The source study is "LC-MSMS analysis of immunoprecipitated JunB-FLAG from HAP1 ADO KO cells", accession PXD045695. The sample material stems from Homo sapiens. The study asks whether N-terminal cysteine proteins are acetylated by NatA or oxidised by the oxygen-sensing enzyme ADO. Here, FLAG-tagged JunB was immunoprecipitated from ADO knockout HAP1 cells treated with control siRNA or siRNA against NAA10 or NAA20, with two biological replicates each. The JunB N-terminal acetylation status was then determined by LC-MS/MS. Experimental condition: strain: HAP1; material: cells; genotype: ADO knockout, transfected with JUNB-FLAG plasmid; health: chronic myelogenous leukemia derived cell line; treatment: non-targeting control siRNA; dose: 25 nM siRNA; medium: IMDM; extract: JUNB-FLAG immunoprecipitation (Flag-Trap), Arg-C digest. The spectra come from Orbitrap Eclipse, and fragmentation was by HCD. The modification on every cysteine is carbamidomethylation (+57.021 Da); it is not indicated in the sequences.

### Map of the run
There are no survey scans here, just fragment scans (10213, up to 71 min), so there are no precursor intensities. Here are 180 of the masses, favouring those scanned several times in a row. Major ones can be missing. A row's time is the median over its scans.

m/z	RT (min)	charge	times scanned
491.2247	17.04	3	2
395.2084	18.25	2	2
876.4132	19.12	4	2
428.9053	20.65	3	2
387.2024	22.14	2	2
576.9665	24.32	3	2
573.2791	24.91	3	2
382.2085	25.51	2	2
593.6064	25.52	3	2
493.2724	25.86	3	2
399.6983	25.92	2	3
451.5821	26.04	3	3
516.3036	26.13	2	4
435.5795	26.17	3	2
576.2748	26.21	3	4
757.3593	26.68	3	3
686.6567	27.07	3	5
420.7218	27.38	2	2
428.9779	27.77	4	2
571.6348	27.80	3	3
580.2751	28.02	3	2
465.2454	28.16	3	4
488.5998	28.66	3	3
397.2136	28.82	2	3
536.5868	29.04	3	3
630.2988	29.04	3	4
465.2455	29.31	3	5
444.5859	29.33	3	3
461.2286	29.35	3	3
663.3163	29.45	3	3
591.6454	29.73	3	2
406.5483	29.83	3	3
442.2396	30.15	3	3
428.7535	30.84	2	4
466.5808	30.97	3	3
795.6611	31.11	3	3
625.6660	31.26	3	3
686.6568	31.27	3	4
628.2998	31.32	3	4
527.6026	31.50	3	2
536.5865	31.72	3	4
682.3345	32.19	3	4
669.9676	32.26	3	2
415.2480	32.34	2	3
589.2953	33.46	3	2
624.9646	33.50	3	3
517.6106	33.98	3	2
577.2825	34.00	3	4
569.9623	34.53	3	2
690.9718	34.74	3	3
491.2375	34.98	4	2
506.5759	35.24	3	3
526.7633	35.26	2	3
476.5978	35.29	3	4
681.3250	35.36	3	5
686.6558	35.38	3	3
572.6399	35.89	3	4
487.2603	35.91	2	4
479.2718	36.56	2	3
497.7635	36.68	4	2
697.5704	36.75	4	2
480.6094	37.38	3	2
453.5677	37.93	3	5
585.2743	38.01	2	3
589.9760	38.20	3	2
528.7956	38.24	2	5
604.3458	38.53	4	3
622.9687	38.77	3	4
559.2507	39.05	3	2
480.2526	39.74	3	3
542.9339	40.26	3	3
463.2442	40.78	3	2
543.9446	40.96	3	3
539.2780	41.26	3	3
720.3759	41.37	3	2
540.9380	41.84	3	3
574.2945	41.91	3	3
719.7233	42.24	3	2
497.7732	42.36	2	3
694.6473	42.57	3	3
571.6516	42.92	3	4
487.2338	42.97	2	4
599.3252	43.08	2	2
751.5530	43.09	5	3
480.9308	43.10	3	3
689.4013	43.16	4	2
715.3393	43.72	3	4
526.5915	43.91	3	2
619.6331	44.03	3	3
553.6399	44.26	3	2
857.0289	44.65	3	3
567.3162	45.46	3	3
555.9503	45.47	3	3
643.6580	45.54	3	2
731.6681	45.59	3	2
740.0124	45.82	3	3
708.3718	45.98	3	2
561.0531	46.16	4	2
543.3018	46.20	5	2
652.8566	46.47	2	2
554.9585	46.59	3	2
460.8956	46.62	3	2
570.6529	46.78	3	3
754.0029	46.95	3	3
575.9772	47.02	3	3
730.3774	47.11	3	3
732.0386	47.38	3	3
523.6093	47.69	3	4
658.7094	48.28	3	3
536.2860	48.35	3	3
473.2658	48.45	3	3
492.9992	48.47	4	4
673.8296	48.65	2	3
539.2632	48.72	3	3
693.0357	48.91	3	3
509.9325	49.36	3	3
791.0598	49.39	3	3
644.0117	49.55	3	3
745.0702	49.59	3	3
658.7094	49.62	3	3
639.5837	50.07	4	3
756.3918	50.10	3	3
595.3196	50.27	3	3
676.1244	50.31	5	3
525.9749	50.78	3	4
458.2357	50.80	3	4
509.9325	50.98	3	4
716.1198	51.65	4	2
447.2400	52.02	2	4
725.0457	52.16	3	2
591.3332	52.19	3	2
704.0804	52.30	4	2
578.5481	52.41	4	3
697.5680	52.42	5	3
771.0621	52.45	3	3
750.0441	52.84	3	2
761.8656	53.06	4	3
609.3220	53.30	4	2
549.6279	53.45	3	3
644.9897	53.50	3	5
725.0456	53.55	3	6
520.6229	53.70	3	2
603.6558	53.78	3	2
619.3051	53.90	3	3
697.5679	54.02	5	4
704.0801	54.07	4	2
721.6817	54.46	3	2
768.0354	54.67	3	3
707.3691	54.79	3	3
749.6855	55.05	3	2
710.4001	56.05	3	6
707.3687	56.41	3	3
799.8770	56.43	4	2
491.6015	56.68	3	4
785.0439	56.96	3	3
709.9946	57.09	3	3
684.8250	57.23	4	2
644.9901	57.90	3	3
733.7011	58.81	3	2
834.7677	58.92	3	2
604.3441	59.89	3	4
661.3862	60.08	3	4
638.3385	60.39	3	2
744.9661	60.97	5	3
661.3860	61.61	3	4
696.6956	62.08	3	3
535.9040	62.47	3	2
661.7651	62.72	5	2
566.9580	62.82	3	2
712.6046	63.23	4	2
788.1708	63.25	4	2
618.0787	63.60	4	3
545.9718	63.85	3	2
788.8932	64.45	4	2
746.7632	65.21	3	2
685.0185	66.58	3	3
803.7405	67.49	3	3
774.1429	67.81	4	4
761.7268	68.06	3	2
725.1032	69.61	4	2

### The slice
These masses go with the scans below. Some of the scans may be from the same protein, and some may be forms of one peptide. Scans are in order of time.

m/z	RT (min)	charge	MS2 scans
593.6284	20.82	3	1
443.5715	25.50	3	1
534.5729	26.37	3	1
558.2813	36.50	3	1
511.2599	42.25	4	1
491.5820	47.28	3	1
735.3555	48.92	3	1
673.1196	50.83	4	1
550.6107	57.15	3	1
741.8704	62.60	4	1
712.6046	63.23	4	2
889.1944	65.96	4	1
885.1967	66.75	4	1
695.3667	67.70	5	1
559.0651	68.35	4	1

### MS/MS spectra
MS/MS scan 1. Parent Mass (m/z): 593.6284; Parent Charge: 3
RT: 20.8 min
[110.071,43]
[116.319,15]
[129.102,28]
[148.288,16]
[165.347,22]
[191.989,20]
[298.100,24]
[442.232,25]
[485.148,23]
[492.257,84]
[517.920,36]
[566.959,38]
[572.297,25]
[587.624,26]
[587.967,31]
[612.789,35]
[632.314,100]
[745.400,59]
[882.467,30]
Fragment annotation:
- 110.071: imm H
- 517.920: y14^3+
- 572.297: precursor-CH4SO^3+
- 587.624: precursor-H2O^3+
- 632.314: y6
- 745.400: y7
- 882.467: y8
Sequence: LNSHM(ox)NALHLGSQANR (possible, 60%); or other (possible, 40%)
From: Glucose-6-phosphate 1-dehydrogenase (G6PD, P11413), if the peptide is right

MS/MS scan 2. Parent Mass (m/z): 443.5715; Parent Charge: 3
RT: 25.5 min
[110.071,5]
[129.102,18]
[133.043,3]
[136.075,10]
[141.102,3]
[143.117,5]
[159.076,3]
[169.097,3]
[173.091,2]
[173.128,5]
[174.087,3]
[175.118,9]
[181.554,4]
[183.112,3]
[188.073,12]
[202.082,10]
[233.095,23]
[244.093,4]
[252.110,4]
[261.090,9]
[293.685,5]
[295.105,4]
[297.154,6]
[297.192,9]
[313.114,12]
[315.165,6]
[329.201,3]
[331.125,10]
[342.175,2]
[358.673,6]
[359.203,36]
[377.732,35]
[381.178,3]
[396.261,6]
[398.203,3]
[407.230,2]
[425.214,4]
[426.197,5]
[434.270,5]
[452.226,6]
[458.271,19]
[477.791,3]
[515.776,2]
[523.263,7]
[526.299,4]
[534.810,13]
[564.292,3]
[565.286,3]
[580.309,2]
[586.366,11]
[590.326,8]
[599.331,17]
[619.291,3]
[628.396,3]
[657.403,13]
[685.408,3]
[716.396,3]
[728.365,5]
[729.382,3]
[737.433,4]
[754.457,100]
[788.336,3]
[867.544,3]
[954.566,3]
Fragment annotation:
- 141.102: internal PA-CO
- 169.097: internal PA
- 174.087: internal NS-CO
- 175.118: y1
- 202.082: internal NS
- 233.095: a2
- 244.093: internal EN
- 261.090: b2
- 293.685: y5^2+
- 297.154: internal NSL-H2O
- 297.192: internal PAK
- 313.114: internal ENS-H2O
- 315.165: internal NSL
- 331.125: internal ENS
- 342.175: y3-NH3
- 359.203: y3
- 377.732: y7^2+
- 396.261: internal PAKV
- 434.270: y8^2+
- 458.271: y4
- 477.791: y9^2+
- 526.299: y10-NH3^2+
- 534.810: y10^2+
- 586.366: y5
- 590.326: y11-H2O^2+
- 599.331: y11^2+
- 657.403: y6
- 737.433: y7-NH3
- 754.457: y7
- 867.544: y8
- 954.566: y9
Sequence: MENSLPAKVPSR (confident, 99%)
From: GRB10-interacting GYF protein 2 (GIGYF2, Q6Y7W6)

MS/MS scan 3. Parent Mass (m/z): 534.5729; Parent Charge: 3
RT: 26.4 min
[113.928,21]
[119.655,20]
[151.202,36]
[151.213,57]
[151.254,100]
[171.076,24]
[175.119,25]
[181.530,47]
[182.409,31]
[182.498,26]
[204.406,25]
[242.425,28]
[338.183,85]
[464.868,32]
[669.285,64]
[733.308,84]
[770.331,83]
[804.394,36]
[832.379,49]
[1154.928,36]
Fragment annotation:
- 175.119: y1
- 338.183: y2
- 669.285: y5
- 733.308: b7
- 770.331: y6
- 832.379: b8
Sequence: MRMAEGGVTSEDYR (probable, 90%)
From: Ataxin-3 (ATXN3, P54252)

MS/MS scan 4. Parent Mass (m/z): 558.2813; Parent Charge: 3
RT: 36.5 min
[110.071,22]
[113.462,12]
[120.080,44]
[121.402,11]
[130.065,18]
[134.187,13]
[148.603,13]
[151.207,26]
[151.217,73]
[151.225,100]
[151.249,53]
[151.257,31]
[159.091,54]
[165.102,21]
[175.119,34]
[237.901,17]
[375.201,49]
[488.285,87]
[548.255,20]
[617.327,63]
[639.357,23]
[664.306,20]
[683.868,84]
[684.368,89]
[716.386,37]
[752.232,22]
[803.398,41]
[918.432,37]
Fragment annotation:
- 120.080: b2-H2O^2+
- 159.091: imm W
- 175.119: y1
- 375.201: y3
- 488.285: y4
- 617.327: y5
- 803.398: y6
- 918.432: y7
Sequence: QKQIQEDWELAER (confident, 99%)
From: Rab5 GDP/GTP exchange factor (RABGEF1, Q9UJ41)

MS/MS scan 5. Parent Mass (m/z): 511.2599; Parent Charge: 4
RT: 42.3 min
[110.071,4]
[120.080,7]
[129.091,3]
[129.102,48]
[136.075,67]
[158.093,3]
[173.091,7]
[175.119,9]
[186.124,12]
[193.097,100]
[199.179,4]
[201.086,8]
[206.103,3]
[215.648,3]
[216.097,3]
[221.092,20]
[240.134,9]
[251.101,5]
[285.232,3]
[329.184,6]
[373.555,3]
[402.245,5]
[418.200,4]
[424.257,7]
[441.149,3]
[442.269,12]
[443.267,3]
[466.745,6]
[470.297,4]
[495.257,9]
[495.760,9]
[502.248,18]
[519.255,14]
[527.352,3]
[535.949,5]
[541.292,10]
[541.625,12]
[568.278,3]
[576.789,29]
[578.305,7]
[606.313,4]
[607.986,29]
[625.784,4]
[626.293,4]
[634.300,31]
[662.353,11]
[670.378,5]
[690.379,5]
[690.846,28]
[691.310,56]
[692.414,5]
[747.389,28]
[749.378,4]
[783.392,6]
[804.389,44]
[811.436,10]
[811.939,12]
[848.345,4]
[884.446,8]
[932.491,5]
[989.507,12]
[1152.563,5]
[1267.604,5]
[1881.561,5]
Fragment annotation:
- 136.075: imm Y
- 158.093: y1-NH3
- 175.119: y1
- 186.124: internal GK
- 193.097: a2
- 201.086: internal AE
- 216.097: internal TN
- 221.092: b2
- 329.184: internal AEK
- 442.269: internal AEKL
- 466.745: y8^2+
- 470.297: internal KLID
- 495.257: y9^2+
- 495.760: y9^2+ 13C
- 519.255: y4
- 541.292: y14^3+
- 541.625: y14^3+ 13C
- 568.278: y10-NH3^2+
- 576.789: y10^2+
- 607.986: y16^3+
- 625.784: y11-NH3^2+
- 634.300: y11^2+
- 662.353: b6
- 690.846: y12^2+
- 691.310: y6
- 747.389: y13^2+
- 804.389: y7
- 811.436: y14^2+
- 811.939: y14^2+ 13C
- 932.491: y8
- 989.507: y9
- 1152.563: y10
- 1267.604: y11
Sequence: GYAEKLIDYGKLGDTNER (confident, 99%)
From: Large ribosomal subunit protein bL17m (MRPL17, Q9NRX2)

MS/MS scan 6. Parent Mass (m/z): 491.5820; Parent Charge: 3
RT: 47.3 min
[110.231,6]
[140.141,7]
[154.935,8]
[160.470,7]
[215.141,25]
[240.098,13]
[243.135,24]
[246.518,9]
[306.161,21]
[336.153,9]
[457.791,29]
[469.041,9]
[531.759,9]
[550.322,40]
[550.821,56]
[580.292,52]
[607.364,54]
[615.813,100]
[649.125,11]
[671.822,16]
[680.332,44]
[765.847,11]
Fragment annotation:
- 215.141: a2
- 243.135: b2
- 306.161: y2
- 531.759: y8^2+
- 580.292: y9^2+
- 615.813: y10^2+
- 671.822: y11-NH3^2+
- 680.332: y11^2+
Sequence: IEAPWARVDEMR (probable, 90%)
From: Large ribosomal subunit protein bL17m (MRPL17, Q9NRX2)

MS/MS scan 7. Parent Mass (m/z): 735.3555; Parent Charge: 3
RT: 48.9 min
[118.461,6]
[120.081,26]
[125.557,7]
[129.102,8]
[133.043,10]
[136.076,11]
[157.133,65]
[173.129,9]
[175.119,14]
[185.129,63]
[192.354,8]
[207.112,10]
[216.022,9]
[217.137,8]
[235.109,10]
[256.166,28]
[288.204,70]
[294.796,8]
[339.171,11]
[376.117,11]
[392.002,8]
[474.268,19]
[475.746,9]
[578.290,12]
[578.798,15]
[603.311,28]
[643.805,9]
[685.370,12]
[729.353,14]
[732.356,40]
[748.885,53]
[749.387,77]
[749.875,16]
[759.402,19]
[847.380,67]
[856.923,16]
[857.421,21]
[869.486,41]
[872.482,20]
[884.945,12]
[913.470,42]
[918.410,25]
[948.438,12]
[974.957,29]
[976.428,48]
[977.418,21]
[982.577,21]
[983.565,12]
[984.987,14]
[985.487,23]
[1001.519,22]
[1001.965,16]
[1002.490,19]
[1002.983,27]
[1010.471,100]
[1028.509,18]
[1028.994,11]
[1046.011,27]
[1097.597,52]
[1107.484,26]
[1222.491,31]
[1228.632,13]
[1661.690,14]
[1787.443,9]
Fragment annotation:
- 157.133: a2
- 175.119: y1
- 185.129: b2
- 256.166: b3
- 288.204: y2
- 376.117: internal DME
- 474.268: y4
- 603.311: y5
- 729.353: precursor-H2O^3+
- 732.356: y6
- 847.380: y7
- 869.486: b8
- 918.410: y15^2+
- 974.957: y16^2+
- 976.428: y8
- 982.577: b9
- 1001.965: y17-NH3^2+
- 1010.471: y17^2+
- 1097.597: b10
- 1222.491: y10
- 1228.632: b11
Sequence: ALALSRQEIDMEDEEADLR (confident, 99%)
From: Ataxin-3 (ATXN3, P54252)

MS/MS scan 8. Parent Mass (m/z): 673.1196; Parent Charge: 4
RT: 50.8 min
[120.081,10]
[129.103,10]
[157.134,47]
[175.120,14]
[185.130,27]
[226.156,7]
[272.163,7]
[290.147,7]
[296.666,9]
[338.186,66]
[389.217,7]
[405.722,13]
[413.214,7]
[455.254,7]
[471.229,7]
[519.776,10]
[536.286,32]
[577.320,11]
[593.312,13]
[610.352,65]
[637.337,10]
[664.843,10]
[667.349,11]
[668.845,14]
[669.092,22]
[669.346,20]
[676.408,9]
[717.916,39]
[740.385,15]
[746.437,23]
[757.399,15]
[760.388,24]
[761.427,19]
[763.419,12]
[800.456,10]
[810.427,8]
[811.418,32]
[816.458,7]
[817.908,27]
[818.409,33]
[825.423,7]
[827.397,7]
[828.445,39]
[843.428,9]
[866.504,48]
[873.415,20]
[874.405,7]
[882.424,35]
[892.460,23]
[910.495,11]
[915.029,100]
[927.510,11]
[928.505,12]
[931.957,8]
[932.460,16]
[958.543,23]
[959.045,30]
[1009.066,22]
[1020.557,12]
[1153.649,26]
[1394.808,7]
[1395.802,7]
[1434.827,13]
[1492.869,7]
Fragment annotation:
- 157.134: a2
- 175.120: y1
- 185.130: b2
- 226.156: internal PK
- 272.163: b3
- 338.186: y2
- 577.320: y9^2+
- 610.352: y16^3+
- 637.337: y5
- 717.916: y12^2+
- 746.437: b23^3+
- 761.427: y13^2+
- 843.428: b10-H2O
- 866.504: y15^2+
- 910.495: y7-H2O
- 915.029: y16^2+
- 928.505: y7
- 958.543: y17^2+
- 959.045: y17^2+ 13C
- 1009.066: y18^2+
- 1153.649: y9
- 1434.827: y12
Sequence: ALSSGGSITSPPLSPALPKYKLADYR (confident, 99%)
From: GRB10-interacting GYF protein 2 (GIGYF2, Q6Y7W6)

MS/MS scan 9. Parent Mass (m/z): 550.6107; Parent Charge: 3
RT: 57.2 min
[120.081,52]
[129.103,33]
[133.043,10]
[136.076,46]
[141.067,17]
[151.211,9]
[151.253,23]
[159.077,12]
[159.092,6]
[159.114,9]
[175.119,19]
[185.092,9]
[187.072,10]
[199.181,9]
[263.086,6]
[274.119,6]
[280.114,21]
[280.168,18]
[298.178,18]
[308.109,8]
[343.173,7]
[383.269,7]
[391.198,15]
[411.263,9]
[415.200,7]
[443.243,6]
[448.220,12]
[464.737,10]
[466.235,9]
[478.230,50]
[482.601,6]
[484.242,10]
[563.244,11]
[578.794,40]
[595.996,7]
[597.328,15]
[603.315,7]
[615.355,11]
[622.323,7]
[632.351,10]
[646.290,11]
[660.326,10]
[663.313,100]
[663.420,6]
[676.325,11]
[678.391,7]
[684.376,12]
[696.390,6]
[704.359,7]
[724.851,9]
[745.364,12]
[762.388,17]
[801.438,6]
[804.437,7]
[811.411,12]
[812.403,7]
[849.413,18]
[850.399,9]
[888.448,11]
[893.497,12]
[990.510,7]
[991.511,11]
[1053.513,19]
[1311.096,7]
Fragment annotation:
- 120.081: imm F
- 159.077: a2
- 175.119: y1
- 187.072: b2
- 280.168: internal PSL-H2O
- 298.178: internal PSL
- 391.198: y3
- 411.263: internal PSLL
- 448.220: internal FSVN
- 466.235: b5-H2O
- 478.230: y4
- 484.242: b5
- 597.328: b6
- 615.355: internal PSLLGF
- 646.290: y6-NH3
- 663.313: y6
- 745.364: y7-NH3
- 762.388: y7
- 849.413: y8
- 888.448: b9
- 1053.513: y10
Sequence: ADPSLLGFSVNASSER (confident, 99%)
From: GRB10-interacting GYF protein 2 (GIGYF2, Q6Y7W6)

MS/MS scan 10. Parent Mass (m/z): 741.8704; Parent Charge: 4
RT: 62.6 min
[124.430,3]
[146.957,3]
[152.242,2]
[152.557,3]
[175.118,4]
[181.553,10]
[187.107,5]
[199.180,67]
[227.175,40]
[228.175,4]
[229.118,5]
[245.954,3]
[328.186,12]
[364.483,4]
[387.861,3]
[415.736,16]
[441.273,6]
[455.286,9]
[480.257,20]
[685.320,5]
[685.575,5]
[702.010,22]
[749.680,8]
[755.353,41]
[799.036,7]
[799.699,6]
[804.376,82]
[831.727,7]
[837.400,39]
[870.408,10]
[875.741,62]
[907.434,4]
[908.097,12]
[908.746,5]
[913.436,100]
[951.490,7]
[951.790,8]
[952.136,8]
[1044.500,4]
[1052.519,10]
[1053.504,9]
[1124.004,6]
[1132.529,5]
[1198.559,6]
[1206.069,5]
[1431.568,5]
Fragment annotation:
- 175.118: y1
- 199.180: a2
- 227.175: b2
- 229.118: internal LD
- 328.186: internal LDV
- 387.861: y9^3+
- 415.736: y6^2+
- 441.273: internal ILDV
- 455.286: b4
- 480.257: y7^2+
- 702.010: y17^3+
- 755.353: y18^3+
- 804.376: y19^3+
- 837.400: y20^3+
- 875.741: y21^3+
- 913.436: y22^3+
- 1052.519: y17^2+
- 1124.004: y18-NH3^2+
- 1132.529: y18^2+
- 1206.069: y19^2+
Sequence: LILDVFCGSQMHFVRSDELREAWR (probable, 90%)
From: Glucose-6-phosphate 1-dehydrogenase (G6PD, P11413)

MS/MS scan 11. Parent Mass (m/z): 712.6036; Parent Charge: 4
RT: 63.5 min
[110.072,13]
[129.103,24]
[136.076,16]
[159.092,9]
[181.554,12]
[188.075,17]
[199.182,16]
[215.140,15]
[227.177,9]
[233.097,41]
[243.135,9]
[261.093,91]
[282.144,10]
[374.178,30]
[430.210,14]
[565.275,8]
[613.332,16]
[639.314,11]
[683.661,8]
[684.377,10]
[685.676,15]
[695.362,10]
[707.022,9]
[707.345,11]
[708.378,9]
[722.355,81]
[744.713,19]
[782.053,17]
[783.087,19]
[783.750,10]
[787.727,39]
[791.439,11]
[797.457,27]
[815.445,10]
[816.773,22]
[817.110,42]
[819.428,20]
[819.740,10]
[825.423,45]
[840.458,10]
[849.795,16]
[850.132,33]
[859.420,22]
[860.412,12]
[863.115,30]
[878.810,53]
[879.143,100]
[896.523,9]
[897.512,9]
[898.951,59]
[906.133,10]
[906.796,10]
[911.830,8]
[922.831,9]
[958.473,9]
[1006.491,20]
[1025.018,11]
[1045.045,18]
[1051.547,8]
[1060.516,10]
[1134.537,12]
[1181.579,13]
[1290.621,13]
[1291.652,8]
Fragment annotation: no assignments
Sequence: unassigned

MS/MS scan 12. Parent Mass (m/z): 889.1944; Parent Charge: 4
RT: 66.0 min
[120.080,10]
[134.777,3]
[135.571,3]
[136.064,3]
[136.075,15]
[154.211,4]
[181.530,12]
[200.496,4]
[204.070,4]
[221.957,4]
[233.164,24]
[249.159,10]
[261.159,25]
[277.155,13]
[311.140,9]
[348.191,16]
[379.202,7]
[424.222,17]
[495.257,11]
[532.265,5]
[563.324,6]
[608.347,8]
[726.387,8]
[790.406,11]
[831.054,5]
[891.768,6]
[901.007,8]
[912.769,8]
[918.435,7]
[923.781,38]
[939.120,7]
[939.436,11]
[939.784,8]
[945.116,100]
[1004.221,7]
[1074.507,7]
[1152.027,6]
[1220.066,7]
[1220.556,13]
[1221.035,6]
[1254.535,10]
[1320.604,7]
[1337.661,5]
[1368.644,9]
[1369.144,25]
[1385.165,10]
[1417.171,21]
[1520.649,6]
Fragment annotation:
- 120.080: imm F
- 136.075: imm Y
- 233.164: a2
- 249.159: internal YL-CO
- 261.159: b2
- 277.155: internal YL
- 311.140: internal FY
- 348.191: internal YLA
- 424.222: b3
- 495.257: internal FYLA
- 532.265: y4
- 608.347: b5
- 912.769: y23^3+
- 945.116: y24^3+
- 1220.066: y20^2+
- 1254.535: y10
- 1368.644: y23^2+
- 1369.144: y23^2+ 13C
- 1385.165: y24-CH4SO^2+
- 1417.171: y24^2+
- 1520.649: y12
Sequence: LFYLALPPTVYEAVTKNIHESCM(ox)SQIGWNR (probable, 90%)
From: Glucose-6-phosphate 1-dehydrogenase (G6PD, P11413)

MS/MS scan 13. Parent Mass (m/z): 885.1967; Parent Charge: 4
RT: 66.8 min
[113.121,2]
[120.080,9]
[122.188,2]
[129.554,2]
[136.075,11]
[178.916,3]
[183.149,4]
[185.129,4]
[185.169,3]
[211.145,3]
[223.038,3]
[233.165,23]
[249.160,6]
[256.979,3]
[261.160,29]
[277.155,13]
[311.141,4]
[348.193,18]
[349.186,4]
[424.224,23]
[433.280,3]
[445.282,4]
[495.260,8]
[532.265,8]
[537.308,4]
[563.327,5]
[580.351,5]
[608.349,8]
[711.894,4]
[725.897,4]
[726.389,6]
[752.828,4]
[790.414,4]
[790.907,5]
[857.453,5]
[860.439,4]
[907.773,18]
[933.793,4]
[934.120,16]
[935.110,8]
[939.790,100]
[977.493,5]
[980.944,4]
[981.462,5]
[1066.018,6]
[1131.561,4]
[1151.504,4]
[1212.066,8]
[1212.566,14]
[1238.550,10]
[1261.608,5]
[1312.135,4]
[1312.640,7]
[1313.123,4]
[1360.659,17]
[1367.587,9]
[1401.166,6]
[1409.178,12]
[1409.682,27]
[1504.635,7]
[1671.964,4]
Relative to scan 12, the neutral mass is about 15.99 Da lighter. Shared peaks include that scan's b2, b3, b5 and y4. Moved by the same mass, divided by the ion's charge: that scan's y10 to 1238.550, y12 to 1504.635, y20^2+ to 1212.066, y23^2+ to 1360.659, y24^2+ to 1409.178.
Fragment annotation:
- 120.080: imm F
- 136.075: imm Y
- 183.149: internal LP-CO
- 185.129: internal LA
- 211.145: internal LP
- 233.165: a2
- 249.160: internal YL-CO
- 261.160: b2
- 277.155: internal YL
- 311.141: internal FY
- 348.193: internal YLA
- 424.224: b3
- 495.260: internal FYLA
- 532.265: y4
- 537.308: b4
- 580.351: a5
- 608.349: b5
- 752.828: y12^2+
- 860.439: y7
- 939.790: y24^3+
- 977.493: y25^3+
- 1066.018: y18^2+
- 1151.504: y9
- 1212.066: y20^2+
- 1212.566: y20^2+ 13C
- 1238.550: y10
- 1261.608: y21^2+
- 1312.135: y22^2+
- 1312.640: y22^2+ 13C
- 1360.659: y23^2+
- 1367.587: y11
- 1409.178: y24^2+
- 1409.682: y24^2+ 13C
- 1504.635: y12
Sequence: LFYLALPPTVYEAVTKNIHESCMSQIGWNR (confident, 99%)
From: Glucose-6-phosphate 1-dehydrogenase (G6PD, P11413)

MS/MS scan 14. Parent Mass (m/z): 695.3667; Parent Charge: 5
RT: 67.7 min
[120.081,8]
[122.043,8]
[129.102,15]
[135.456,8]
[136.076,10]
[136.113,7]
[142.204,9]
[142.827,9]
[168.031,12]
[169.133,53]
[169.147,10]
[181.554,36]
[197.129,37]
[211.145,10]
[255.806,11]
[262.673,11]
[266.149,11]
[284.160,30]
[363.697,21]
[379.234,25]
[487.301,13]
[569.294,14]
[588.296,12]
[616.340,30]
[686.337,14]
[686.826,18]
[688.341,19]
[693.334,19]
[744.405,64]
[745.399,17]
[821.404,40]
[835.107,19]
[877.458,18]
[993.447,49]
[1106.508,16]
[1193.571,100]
Fragment annotation:
- 363.697: y6-H2O^2+
- 487.301: y4
- 616.340: y5
- 688.341: b6
- 744.405: y6
- 877.458: b23^3+
Sequence: RAIESMEQQLSELKKTLSSVQNEVQEALQR (possible, 60%); or other (possible, 40%)
From: Nucleoprotein TPR (TPR, P12270), if the peptide is right

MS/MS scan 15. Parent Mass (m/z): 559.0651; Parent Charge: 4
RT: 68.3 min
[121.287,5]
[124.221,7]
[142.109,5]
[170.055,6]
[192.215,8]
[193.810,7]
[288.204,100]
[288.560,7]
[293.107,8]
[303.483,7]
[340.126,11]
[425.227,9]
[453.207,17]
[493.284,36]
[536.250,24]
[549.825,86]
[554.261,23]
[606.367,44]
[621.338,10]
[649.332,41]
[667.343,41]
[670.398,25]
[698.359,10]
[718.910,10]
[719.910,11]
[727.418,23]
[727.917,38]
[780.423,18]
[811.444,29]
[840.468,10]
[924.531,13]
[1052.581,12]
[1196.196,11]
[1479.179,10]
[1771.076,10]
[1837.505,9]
Fragment annotation:
- 288.204: y2
- 340.126: b3
- 453.207: b4
- 493.284: y8^2+
- 536.250: b5-H2O
- 549.825: y9^2+
- 554.261: b5
- 606.367: y10^2+
- 649.332: b6-H2O
- 667.343: b6
- 670.398: y11^2+
- 718.910: y12-NH3^2+
- 727.418: y12^2+
- 727.917: y12^2+ 13C
- 780.423: b7
- 840.468: y7-NH3
Sequence: DSHLTLLNQLLQGLRQDLR (confident, 99%)
From: Large ribosomal subunit protein bL17m (MRPL17, Q9NRX2)

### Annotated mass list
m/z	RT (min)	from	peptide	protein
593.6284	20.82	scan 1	LNSHM(ox)NALHLGSQANR (uncertain)	G6PD, if the peptide is right
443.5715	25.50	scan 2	MENSLPAKVPSR	GIGYF2
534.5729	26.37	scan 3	MRMAEGGVTSEDYR	ATXN3
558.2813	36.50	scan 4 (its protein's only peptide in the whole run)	QKQIQEDWELAER	RABGEF1 (rests on one peptide)
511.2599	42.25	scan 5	GYAEKLIDYGKLGDTNER	MRPL17
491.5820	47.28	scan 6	IEAPWARVDEMR	MRPL17
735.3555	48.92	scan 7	ALALSRQEIDMEDEEADLR	ATXN3
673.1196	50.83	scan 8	ALSSGGSITSPPLSPALPKYKLADYR	GIGYF2
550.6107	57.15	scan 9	ADPSLLGFSVNASSER	GIGYF2
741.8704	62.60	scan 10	LILDVFCGSQMHFVRSDELREAWR	G6PD
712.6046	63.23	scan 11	unassigned	-
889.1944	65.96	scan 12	LFYLALPPTVYEAVTKNIHESCM(ox)SQIGWNR	G6PD
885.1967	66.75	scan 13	LFYLALPPTVYEAVTKNIHESCMSQIGWNR	G6PD
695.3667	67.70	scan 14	RAIESMEQQLSELKKTLSSVQNEVQEALQR (uncertain)	TPR, if the peptide is right
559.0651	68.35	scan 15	DSHLTLLNQLLQGLRQDLR	MRPL17

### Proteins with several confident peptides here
- Scans 2, 8 and 9: 3 peptides of GRB10-interacting GYF protein 2 (GIGYF2, Q6Y7W6). These scans cover residues 17-42, 414-425 and 1272-1287 of its 1299 residues.
- Scans 3 and 7: 2 peptides of Ataxin-3 (ATXN3, P54252). These scans cover residues 46-59 and 232-250 of its 361 residues.
- Scans 5, 6 and 15: 3 peptides of Large ribosomal subunit protein bL17m (MRPL17, Q9NRX2). These scans cover residues 42-71 and 139-157 of its 175 residues.
- Scans 10, 12 and 13: 2 peptides of Glucose-6-phosphate 1-dehydrogenase (G6PD, P11413). These scans cover residues 137-166 and 440-463 of its 515 residues. Scan 1 may belong here too.